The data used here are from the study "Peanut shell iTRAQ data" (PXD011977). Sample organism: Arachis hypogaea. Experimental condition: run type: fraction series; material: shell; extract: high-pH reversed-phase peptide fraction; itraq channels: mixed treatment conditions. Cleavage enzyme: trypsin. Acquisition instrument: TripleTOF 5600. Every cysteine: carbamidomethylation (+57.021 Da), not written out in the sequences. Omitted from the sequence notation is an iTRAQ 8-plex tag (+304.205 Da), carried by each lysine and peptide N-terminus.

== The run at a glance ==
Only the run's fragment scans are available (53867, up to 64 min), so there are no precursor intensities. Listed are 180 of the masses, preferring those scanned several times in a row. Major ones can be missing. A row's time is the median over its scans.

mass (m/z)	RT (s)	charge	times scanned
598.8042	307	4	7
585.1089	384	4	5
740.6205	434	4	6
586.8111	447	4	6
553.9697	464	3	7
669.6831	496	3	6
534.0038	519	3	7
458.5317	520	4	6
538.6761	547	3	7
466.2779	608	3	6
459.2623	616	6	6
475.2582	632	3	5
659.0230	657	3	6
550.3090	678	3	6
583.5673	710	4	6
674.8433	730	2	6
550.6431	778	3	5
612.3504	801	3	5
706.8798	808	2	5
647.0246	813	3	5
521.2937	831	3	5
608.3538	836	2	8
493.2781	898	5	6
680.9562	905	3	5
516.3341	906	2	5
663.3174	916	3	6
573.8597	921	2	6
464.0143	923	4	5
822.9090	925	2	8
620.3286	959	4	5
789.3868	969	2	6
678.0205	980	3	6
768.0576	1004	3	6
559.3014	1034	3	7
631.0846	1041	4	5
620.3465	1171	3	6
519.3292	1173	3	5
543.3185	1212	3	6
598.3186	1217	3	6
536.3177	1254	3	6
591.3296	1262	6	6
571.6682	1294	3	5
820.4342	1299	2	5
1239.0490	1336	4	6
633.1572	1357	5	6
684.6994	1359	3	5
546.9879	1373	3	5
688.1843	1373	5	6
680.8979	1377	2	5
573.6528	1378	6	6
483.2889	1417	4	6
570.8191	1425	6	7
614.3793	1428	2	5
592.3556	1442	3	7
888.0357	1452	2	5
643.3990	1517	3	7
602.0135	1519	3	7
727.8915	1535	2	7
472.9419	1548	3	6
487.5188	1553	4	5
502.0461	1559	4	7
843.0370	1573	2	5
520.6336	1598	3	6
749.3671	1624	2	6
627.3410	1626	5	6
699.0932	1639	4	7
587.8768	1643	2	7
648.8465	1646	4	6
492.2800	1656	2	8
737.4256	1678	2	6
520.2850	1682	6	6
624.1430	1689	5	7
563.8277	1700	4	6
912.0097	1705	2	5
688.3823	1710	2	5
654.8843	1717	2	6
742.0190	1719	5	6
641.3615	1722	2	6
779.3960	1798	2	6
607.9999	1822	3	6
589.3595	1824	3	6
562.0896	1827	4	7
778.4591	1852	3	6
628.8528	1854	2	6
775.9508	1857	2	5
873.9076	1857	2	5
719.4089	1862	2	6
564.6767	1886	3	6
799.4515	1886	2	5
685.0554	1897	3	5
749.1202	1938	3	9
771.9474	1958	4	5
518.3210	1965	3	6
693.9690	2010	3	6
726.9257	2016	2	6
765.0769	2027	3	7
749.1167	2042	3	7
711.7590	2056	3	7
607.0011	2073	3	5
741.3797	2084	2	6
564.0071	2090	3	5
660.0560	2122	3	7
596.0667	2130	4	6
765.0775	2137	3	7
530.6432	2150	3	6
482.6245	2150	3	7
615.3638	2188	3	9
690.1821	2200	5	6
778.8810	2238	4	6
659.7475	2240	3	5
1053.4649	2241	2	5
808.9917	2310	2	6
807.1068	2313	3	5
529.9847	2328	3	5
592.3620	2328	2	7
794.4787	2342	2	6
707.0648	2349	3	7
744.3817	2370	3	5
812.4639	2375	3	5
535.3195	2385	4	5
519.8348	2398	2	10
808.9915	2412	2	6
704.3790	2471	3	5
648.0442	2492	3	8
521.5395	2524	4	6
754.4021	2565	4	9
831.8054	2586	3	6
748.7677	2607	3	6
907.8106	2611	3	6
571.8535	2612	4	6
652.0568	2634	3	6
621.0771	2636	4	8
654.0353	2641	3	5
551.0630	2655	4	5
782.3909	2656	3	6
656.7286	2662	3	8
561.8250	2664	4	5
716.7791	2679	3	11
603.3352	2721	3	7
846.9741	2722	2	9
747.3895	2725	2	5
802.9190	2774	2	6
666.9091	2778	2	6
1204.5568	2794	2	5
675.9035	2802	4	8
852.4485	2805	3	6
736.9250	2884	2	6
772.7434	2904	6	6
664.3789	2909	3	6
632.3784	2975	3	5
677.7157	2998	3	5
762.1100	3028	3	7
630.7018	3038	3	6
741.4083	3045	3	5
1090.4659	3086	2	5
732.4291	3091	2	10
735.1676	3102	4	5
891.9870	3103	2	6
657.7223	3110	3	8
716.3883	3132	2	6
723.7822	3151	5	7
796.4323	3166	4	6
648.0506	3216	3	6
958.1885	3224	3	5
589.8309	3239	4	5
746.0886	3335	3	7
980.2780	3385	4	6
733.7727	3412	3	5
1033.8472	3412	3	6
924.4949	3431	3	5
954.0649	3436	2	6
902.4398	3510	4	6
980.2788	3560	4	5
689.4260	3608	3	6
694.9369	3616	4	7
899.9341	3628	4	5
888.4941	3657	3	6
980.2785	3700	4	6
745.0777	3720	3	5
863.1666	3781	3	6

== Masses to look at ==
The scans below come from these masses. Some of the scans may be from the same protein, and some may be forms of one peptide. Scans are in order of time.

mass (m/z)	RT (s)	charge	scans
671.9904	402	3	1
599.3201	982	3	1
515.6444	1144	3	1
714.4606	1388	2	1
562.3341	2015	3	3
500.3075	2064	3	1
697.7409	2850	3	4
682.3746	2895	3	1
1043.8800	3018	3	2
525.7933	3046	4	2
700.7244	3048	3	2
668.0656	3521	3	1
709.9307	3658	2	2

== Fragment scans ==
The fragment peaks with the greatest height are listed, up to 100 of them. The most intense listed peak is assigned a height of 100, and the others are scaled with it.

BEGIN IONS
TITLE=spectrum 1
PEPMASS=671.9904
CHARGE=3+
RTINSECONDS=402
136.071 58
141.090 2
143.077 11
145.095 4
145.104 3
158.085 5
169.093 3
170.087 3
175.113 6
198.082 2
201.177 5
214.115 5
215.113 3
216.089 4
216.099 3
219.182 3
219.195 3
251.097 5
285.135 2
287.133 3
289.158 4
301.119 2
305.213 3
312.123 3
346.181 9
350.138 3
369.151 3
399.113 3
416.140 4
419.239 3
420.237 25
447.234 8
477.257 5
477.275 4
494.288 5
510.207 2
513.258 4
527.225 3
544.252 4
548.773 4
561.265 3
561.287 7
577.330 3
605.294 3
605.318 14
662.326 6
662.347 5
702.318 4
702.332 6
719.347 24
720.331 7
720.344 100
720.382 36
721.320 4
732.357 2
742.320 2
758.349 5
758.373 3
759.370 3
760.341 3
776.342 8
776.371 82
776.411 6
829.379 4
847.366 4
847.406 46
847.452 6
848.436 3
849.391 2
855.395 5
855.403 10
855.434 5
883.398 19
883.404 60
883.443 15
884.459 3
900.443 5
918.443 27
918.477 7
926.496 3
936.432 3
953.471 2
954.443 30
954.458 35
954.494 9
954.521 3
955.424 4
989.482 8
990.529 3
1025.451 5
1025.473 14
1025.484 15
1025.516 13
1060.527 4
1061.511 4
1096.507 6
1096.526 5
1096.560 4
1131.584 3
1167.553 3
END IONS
Possible peptides:
* DGQDYAAAAAGGTNTGGGR, 0.99
Peak identities:
m/z 215.113: y2-NH3
m/z 216.099: internal TN
m/z 287.133: internal AGGT
m/z 289.158: y3
m/z 305.213: tag ion
m/z 346.181: y4
m/z 420.237: b1
m/z 447.234: y5
m/z 477.257: b2
m/z 544.252: y6-NH3
m/z 561.265: y6
m/z 577.330: a3
m/z 605.318: b3
m/z 662.326: y7
m/z 702.318: y8-NH3
m/z 702.332: b4-H2O
m/z 719.347: y8
m/z 720.344: b4
m/z 758.349: y9-H2O
m/z 760.341: y17-H2O++
m/z 776.371: y9
m/z 829.379: y10-H2O
m/z 847.406: y10
m/z 883.404: b5
m/z 900.443: y11-H2O
m/z 918.443: y11
m/z 936.432: b6-H2O
m/z 954.443: b6
m/z 989.482: y12
m/z 1025.484: b7
m/z 1060.527: y13
m/z 1096.526: b8
m/z 1167.553: b9

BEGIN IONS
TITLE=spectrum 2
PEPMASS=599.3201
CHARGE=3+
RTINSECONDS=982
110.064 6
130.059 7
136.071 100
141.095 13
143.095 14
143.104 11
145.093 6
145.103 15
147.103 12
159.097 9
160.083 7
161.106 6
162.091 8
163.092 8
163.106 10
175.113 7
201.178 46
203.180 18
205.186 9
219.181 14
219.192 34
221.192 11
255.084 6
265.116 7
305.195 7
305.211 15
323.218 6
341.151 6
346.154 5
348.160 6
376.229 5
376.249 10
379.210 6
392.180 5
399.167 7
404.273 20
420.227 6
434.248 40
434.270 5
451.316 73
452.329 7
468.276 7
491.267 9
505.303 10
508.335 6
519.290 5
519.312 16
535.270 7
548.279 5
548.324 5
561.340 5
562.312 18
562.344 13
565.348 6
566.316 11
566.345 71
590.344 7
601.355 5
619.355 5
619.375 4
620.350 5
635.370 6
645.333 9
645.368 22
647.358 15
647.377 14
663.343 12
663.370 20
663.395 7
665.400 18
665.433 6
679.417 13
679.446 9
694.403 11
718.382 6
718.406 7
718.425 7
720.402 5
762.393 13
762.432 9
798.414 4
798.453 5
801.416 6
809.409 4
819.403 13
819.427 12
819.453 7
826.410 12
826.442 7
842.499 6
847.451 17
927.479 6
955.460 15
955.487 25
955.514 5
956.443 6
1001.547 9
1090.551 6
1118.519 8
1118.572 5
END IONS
Possible peptides:
* VDAGDGPWDQK, 0.85
* none of these, 0.15
Peak identities:
m/z 305.211: tag ion
m/z 404.273: b1
m/z 451.316: y1
m/z 519.312: b2
m/z 562.344: a3
m/z 590.344: b3
m/z 647.358: b4
m/z 694.403: y3
m/z 762.393: b5
m/z 801.416: b6-H2O
m/z 819.403: b6

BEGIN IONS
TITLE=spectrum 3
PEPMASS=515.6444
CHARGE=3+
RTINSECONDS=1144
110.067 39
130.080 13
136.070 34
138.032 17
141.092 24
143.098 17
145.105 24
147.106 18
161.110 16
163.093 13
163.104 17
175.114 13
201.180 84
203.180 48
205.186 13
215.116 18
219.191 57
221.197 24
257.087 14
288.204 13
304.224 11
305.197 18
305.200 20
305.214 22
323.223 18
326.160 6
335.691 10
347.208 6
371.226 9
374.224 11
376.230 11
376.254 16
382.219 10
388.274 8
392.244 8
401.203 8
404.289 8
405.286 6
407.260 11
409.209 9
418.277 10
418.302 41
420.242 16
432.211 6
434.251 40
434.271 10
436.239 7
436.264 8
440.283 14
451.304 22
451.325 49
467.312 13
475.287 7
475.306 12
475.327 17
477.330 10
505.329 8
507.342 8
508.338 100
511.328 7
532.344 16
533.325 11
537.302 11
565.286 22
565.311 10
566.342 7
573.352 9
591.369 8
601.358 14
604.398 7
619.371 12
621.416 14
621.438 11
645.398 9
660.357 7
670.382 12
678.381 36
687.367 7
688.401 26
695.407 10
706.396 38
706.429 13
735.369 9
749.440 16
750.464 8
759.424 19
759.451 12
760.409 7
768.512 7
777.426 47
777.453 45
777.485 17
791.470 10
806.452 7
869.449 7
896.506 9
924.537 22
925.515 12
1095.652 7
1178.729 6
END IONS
Possible peptides:
* LGGSSAFIGK, 0.99
Peak identities:
m/z 305.214: tag ion
m/z 376.230: y4-NH3++
m/z 418.302: b1
m/z 451.325: y1
m/z 475.327: b2
m/z 508.338: y2
m/z 532.344: b3
m/z 601.358: b4-H2O
m/z 604.398: y3-NH3
m/z 619.371: b4
m/z 621.416: y3
m/z 688.401: b5-H2O
m/z 706.396: b5
m/z 759.424: b6-H2O
m/z 768.512: y4
m/z 777.453: b6

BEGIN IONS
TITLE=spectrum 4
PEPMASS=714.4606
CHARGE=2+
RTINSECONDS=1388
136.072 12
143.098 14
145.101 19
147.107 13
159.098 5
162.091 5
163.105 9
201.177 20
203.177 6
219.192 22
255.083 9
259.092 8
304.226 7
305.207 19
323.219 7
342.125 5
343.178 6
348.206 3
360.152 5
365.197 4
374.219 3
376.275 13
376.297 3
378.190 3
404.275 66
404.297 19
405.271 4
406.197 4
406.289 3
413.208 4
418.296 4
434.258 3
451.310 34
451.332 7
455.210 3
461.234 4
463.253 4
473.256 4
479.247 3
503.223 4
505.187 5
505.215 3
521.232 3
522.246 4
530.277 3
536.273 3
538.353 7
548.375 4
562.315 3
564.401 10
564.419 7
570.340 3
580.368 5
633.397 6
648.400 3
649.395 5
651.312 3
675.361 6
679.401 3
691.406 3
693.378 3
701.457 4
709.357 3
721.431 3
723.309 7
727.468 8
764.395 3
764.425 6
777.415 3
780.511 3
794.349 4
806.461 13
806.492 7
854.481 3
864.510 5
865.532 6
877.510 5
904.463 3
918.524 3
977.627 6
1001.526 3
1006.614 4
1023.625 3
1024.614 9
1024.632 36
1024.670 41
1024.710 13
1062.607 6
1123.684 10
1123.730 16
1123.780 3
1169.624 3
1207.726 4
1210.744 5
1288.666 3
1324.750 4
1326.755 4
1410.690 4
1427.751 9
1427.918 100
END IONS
Possible peptides: not identified

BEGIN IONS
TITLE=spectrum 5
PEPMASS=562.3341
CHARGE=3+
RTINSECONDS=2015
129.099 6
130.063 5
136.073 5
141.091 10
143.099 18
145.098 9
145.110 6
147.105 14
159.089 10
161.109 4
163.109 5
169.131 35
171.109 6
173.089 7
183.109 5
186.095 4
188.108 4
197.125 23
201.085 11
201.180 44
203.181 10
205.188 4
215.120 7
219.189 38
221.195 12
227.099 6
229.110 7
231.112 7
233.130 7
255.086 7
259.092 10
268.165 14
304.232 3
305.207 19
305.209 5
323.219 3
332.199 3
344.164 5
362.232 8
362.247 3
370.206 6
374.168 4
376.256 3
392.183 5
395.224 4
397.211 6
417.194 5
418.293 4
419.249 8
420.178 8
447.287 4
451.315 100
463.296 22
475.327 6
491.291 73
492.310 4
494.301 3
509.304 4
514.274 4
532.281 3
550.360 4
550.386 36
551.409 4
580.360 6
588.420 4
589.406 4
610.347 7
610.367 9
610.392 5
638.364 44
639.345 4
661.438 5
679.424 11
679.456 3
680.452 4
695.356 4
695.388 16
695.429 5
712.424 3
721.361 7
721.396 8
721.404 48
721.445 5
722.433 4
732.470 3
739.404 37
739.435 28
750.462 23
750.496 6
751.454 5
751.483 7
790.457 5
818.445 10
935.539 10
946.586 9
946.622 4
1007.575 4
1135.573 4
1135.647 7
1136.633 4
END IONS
Possible peptides:
* WFTPVAEVK, 0.99
Peak identities:
m/z 159.089: immonium W
m/z 268.165: internal PVA
m/z 305.209: tag ion
m/z 451.315: y1
m/z 463.296: a1
m/z 491.291: b1
m/z 550.386: y2
m/z 610.367: a2
m/z 638.364: b2
m/z 679.424: y3
m/z 721.396: b3-H2O
m/z 739.404: b3
m/z 750.462: y4
m/z 818.445: b4-H2O
m/z 935.539: b5
m/z 946.586: y6

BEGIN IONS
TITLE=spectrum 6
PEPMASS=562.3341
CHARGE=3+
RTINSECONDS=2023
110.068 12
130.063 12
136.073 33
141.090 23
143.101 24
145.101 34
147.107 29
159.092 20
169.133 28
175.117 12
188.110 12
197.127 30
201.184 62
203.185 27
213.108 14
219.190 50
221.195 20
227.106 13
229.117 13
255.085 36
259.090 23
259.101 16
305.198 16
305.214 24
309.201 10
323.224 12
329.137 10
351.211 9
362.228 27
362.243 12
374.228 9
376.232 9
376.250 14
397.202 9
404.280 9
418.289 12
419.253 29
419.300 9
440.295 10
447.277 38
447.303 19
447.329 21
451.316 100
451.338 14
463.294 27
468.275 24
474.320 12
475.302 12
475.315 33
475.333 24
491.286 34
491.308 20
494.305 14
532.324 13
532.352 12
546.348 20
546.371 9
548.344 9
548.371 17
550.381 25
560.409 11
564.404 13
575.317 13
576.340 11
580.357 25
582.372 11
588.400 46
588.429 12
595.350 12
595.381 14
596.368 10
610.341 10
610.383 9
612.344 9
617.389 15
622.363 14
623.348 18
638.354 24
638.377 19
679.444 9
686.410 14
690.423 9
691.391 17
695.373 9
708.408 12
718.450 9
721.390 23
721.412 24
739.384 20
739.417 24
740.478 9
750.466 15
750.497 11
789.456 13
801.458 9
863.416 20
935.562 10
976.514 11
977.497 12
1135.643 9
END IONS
Same precursor as scan 5 and at about the same time. Shared peaks include scan 5's b1, b2, b3, y1, y2 and y4.
Possible peptides:
* WFTPVAEVK, 0.99
Peak identities:
m/z 159.092: immonium W
m/z 451.316: y1
m/z 463.294: a1
m/z 491.286: b1
m/z 550.381: y2
m/z 638.354: b2
m/z 721.390: b3-H2O
m/z 739.417: b3
m/z 750.466: y4

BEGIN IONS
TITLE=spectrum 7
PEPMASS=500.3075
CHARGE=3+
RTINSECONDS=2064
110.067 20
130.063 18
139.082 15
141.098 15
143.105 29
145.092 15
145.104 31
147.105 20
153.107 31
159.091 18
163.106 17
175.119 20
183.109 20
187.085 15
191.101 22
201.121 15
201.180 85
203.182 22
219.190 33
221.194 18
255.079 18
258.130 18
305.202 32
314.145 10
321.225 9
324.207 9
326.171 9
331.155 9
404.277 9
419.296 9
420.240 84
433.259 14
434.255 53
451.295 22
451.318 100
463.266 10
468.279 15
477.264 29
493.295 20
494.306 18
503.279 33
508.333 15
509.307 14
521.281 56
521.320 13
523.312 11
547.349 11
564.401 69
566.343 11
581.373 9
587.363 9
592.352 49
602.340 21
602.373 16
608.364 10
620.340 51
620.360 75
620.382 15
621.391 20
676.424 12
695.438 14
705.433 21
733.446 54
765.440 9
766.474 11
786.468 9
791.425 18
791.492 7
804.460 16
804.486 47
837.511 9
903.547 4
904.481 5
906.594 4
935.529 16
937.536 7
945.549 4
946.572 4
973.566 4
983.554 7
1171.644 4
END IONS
Possible peptides:
* DTVLAMLK, 0.95
Peak identities:
m/z 420.240: b1
m/z 451.318: y1
m/z 493.295: a2
m/z 494.306: precursor-H2O+++
m/z 503.279: b2-H2O
m/z 521.281: b2
m/z 564.401: y2
m/z 592.352: a3
m/z 602.340: b3-H2O
m/z 620.360: b3
m/z 695.438: y3
m/z 733.446: b4
m/z 766.474: y4
m/z 786.468: b5-H2O
m/z 804.486: b5
m/z 935.529: b6

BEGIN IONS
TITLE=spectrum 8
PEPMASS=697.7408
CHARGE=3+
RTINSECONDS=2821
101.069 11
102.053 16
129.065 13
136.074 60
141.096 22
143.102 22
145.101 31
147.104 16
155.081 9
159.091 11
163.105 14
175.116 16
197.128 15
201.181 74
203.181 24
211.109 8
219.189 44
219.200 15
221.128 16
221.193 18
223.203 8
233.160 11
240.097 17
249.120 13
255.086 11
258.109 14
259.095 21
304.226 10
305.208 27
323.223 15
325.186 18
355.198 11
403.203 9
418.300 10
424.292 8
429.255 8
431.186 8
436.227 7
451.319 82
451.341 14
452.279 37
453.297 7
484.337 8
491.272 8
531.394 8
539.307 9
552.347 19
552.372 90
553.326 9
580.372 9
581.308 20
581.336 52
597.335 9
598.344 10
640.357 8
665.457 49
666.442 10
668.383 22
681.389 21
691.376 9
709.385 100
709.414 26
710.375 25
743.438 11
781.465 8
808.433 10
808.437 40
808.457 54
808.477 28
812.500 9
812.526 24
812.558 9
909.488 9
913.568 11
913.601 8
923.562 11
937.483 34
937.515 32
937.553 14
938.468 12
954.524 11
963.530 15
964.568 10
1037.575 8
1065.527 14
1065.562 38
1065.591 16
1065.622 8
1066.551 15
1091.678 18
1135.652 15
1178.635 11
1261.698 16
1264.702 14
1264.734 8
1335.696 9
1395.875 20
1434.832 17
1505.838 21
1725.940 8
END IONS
Possible peptides:
* FEQVEQLTFLTK, 0.99
Peak identities:
m/z 424.292: a1
m/z 451.319: y1
m/z 452.279: b1
m/z 552.372: y2
m/z 553.326: a2
m/z 665.457: y3
m/z 681.389: a3
m/z 691.376: b3-H2O
m/z 709.385: b3
m/z 808.457: b4
m/z 812.526: y4
m/z 913.568: y5
m/z 937.483: b5
m/z 1065.562: b6
m/z 1178.635: b7

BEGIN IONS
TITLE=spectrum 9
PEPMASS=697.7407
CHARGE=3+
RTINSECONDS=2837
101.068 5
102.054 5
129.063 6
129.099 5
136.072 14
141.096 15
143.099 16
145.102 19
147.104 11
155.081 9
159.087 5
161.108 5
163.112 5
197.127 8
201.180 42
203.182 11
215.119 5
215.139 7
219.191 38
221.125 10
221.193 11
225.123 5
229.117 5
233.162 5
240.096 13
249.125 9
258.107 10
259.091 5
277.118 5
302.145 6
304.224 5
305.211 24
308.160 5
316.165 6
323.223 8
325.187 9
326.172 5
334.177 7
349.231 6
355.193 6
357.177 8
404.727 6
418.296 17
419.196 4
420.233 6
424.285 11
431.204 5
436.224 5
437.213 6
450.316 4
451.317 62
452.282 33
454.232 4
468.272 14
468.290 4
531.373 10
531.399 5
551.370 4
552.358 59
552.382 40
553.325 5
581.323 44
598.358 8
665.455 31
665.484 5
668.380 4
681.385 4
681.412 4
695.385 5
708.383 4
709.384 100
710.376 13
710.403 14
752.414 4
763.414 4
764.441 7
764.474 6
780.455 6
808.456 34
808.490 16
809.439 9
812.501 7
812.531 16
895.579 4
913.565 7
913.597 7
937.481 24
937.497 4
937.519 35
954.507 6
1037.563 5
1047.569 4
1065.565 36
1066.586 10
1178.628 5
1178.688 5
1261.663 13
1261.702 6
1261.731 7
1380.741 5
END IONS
The same precursor as scan 8 and at about the same time. Shared peaks include scan 8's b4, b5, b6, b7, y1, y3, y4 and y5.
Possible peptides:
* FEQVEQLTFLTK, 0.99
Peak identities:
m/z 102.054: immonium E
m/z 305.211: tag ion
m/z 357.177: internal EQV
m/z 424.285: a1
m/z 451.317: y1
m/z 452.282: b1
m/z 552.358: y2
m/z 553.325: a2
m/z 581.323: b2
m/z 665.455: y3
m/z 681.385: a3
m/z 709.384: b3
m/z 780.455: a4
m/z 808.456: b4
m/z 812.531: y4
m/z 913.565: y5
m/z 937.497: b5
m/z 1037.563: a6
m/z 1065.565: b6
m/z 1178.628: b7
m/z 1261.663: b8-H2O

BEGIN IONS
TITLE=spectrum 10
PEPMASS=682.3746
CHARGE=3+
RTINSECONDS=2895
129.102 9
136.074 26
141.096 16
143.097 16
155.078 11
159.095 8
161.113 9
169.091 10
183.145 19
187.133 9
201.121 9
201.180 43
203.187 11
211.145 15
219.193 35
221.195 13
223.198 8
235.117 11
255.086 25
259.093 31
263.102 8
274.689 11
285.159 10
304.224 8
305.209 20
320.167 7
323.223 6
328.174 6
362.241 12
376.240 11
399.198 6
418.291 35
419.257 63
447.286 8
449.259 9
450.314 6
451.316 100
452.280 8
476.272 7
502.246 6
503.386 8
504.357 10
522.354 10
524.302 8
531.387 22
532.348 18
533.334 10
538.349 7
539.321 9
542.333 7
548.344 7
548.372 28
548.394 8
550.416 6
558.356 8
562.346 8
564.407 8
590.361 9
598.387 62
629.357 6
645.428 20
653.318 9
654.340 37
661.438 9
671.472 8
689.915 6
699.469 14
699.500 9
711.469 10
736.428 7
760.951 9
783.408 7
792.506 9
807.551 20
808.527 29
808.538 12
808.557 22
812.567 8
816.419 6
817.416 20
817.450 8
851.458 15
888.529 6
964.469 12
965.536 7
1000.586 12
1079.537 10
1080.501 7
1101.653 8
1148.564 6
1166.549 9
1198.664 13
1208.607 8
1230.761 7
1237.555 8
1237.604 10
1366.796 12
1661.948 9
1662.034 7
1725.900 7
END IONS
Possible peptides:
* FSDYFDSAPIFK, 0.99
Peak identities:
m/z 136.074: immonium Y
m/z 451.316: y1
m/z 452.280: b1
m/z 539.321: b2
m/z 598.387: y2
m/z 654.340: b3
m/z 711.469: y3
m/z 808.527: y4
m/z 817.416: b4
m/z 964.469: b5
m/z 1166.549: b7
m/z 1237.555: b8

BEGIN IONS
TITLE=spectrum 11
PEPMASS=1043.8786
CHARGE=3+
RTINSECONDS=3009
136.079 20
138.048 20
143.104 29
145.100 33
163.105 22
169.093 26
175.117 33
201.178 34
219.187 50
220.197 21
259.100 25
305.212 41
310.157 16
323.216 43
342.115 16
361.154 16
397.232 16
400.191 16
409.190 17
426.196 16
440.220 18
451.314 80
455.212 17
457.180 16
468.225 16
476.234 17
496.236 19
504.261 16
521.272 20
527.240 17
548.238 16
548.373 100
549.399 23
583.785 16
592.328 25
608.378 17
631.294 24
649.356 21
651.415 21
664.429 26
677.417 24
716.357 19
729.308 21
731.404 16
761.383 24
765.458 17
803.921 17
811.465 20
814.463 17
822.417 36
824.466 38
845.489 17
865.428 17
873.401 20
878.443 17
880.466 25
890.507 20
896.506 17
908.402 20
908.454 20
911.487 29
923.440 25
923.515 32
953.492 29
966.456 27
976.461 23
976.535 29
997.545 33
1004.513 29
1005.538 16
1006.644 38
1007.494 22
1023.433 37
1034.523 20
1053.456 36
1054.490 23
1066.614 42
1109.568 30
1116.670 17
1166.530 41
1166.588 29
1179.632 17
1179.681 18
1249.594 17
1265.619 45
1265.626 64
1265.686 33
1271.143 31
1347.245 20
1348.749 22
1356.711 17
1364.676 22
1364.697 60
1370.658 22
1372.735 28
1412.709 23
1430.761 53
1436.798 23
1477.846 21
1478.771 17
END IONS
Possible peptides:
* TQDSDDSLVVLESGEALLEM(+15.99)EPK, 0.90
Peak identities:
m/z 305.212: tag ion
m/z 451.314: y1
m/z 548.373: y2
m/z 649.356: b3
m/z 677.417: y3
m/z 953.492: y5
m/z 1053.456: b7
m/z 1166.530: b8
m/z 1179.681: y7
m/z 1265.619: b9
m/z 1364.676: b10

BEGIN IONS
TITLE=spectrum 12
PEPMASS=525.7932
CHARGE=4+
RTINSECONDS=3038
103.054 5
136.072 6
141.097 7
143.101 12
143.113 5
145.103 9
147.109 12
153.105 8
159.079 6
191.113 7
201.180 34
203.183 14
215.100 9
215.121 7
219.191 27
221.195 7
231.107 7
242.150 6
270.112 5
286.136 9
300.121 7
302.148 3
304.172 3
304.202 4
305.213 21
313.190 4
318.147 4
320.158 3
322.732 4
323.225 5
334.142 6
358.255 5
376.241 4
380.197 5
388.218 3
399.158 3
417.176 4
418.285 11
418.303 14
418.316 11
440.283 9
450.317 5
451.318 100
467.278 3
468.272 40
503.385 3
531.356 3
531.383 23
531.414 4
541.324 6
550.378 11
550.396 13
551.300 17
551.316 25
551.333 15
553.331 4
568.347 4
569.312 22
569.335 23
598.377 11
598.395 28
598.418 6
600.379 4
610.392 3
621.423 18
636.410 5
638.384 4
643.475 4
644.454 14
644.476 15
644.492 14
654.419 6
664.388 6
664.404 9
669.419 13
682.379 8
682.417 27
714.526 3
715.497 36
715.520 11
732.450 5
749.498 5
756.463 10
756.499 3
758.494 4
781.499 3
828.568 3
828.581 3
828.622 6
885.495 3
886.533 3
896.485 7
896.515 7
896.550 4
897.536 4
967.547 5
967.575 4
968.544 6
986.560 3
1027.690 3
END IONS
Possible peptides:
* YTIVDAFTESAFK, 0.95
Peak identities:
m/z 305.213: tag ion
m/z 334.142: internal DAF
m/z 440.283: a1
m/z 451.318: y1
m/z 468.272: b1
m/z 541.324: a2
m/z 551.316: b2-H2O
m/z 569.335: b2
m/z 598.395: y2
m/z 654.419: a3
m/z 664.404: b3-H2O
m/z 669.419: y3
m/z 682.417: b3
m/z 756.463: y4
m/z 885.495: y5
m/z 896.515: b5
m/z 967.547: b6
m/z 968.544: y6-H2O
m/z 986.560: y6

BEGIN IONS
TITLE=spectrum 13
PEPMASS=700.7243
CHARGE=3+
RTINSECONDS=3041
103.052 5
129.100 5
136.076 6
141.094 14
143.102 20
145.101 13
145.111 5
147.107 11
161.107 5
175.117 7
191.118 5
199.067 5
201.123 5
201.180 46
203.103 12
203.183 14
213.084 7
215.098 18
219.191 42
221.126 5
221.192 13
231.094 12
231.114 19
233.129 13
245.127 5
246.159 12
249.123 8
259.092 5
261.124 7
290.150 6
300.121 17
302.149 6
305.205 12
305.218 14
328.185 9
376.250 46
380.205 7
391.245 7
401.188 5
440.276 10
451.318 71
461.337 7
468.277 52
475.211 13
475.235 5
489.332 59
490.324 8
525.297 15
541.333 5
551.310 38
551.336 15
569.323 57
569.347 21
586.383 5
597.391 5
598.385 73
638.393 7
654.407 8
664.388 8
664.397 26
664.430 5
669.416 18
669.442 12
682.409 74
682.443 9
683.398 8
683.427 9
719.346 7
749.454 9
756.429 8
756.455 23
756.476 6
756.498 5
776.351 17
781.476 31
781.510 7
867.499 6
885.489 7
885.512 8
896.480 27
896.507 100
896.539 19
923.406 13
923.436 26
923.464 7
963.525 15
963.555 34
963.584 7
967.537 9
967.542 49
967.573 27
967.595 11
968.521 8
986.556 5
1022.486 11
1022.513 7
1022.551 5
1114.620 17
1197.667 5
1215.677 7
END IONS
Same neutral mass as scan 12, in a different charge state and at about the same time. Shared peaks include scan 12's b5, b6, y1, y2, y3, y4, y5 and y6.
Possible peptides:
* YTIVDAFTESAFK, 0.95
Peak identities:
m/z 136.076: immonium Y
m/z 231.114: internal FT-H2O
m/z 249.123: internal FT
m/z 328.185: internal IVD
m/z 440.276: a1
m/z 451.318: y1
m/z 468.277: b1
m/z 541.333: a2
m/z 551.310: b2-H2O
m/z 569.323: b2
m/z 598.385: y2
m/z 654.407: a3
m/z 664.397: b3-H2O
m/z 669.416: y3
m/z 682.409: b3
m/z 756.455: y4
m/z 781.476: b4
m/z 867.499: y5-H2O
m/z 885.489: y5
m/z 896.507: b5
m/z 967.542: b6
m/z 968.521: y6-H2O
m/z 986.556: y6
m/z 1114.620: b7
m/z 1215.677: b8
Probably co-isolated: ALPYVDIVFGNETEAR (3+, m/z 700.05): b2 489.332, b3 586.383, b4 749.454, y7 776.351, y9 1022.486

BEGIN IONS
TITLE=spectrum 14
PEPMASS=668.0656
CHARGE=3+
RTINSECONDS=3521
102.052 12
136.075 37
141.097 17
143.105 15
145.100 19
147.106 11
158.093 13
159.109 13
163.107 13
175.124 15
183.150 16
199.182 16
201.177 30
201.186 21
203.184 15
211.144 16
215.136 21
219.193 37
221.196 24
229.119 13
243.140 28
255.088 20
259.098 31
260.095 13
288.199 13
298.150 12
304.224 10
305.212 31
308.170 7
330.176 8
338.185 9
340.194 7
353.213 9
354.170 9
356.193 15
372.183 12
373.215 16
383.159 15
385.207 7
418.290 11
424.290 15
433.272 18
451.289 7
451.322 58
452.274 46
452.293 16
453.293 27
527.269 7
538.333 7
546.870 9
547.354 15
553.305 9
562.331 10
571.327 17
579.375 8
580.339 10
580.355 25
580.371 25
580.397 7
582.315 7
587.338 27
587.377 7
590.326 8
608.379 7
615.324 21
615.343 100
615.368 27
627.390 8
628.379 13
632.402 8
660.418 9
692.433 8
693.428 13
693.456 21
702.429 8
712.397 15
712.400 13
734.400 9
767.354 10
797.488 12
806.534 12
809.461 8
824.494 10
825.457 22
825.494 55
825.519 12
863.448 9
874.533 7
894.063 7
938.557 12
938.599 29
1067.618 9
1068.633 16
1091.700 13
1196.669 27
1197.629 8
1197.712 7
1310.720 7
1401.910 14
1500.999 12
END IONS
Possible peptides:
* FYPILEELIEK, 0.90
* FYPIIEELIEK, 0.10
I/L variants: identical fragment masses.
Peak identities (first sequence):
m/z 136.075: immonium Y
m/z 305.212: tag ion
m/z 424.290: a1
m/z 451.322: y1
m/z 452.274: b1
m/z 580.355: y2
m/z 582.315: internal PILEE
m/z 587.338: a2
m/z 615.343: b2
m/z 693.456: y3
m/z 712.397: b3
m/z 797.488: a4
m/z 806.534: y4
m/z 825.494: b4
m/z 938.557: b5
m/z 1067.618: b6
m/z 1196.669: b7

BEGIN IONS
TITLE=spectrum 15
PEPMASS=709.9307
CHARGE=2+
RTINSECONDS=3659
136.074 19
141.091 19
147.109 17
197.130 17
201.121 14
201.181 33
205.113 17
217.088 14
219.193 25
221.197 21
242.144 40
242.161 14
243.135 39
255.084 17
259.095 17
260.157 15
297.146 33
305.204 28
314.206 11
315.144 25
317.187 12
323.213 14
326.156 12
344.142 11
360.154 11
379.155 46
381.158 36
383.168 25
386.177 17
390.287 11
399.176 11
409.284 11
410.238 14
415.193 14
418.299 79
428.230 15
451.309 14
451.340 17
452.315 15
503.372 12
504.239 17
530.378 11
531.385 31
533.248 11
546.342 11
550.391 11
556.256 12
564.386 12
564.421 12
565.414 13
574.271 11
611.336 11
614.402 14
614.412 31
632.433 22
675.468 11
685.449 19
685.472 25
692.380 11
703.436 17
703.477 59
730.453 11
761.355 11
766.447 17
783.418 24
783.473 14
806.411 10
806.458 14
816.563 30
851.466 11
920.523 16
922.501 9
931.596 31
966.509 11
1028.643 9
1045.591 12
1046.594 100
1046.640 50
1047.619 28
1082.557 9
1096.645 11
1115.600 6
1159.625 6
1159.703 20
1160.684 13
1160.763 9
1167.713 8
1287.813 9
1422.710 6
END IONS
Possible peptides:
* LLTALDDLQI, 0.99
Peak identities:
m/z 243.135: y2-NH3
m/z 260.157: y2
m/z 418.299: b1
m/z 531.385: b2
m/z 614.412: b3-H2O
m/z 632.433: b3
m/z 685.449: b4-H2O
m/z 703.477: b4
m/z 816.563: b5
m/z 931.596: b6
m/z 1046.594: b7
m/z 1159.703: b8

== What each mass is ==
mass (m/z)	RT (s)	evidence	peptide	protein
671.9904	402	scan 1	DGQDYAAAAAGGTNTGGGR	Eukaryotic translation initiation factor 3 subunit C (A0A445CX85)
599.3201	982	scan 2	VDAGDGPWDQK	Eukaryotic translation initiation factor 3 subunit C (A0A445CX85)
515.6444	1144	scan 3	LGGSSAFIGK	fructokinase (A0A445C634)
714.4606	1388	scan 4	unknown	-
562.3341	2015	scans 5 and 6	WFTPVAEVK	Isomerase (A0A445E614)
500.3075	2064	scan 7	DTVLAMLK	Eukaryotic translation initiation factor 3 subunit C (A0A445CX85)
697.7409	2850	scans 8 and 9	FEQVEQLTFLTK	Eukaryotic translation initiation factor 3 subunit C (A0A445CX85)
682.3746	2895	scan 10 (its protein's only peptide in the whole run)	FSDYFDSAPIFK	RNA helicase (A0A445B3K7) (rests on one peptide)
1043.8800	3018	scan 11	TQDSDDSLVVLESGEALLEM(+15.99)EPK	Isomerase (A0A445E614)
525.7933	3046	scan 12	YTIVDAFTESAFK	Isomerase (A0A445E614)
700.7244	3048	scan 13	YTIVDAFTESAFK	Isomerase (A0A445E614)
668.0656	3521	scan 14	FYPILEELIEK	SNARE-interacting protein KEULE (A0A445ER55)
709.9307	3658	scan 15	LLTALDDLQI	SNARE-interacting protein KEULE (A0A445ER55)

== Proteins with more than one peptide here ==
- Scans 1, 2, 7, 8 and 9: 4 peptides of Eukaryotic translation initiation factor 3 subunit C (Ahy_A06g030744, A0A445CX85). These scans cover residues 218-228, 271-282, 714-721 and 832-850 of its 931 residues.
- Scans 5, 6, 11, 12 and 13: 3 peptides of Isomerase (Ahy_A02g005207, A0A445E614). These scans cover residues 8-20, 69-77 and 169-191 of its 294 residues.
- Scans 14 and 15: 2 peptides of SNARE-interacting protein KEULE (Ahy_A01g002673, A0A445ER55). These scans cover residues 528-538 and 660-669 of its 669 residues.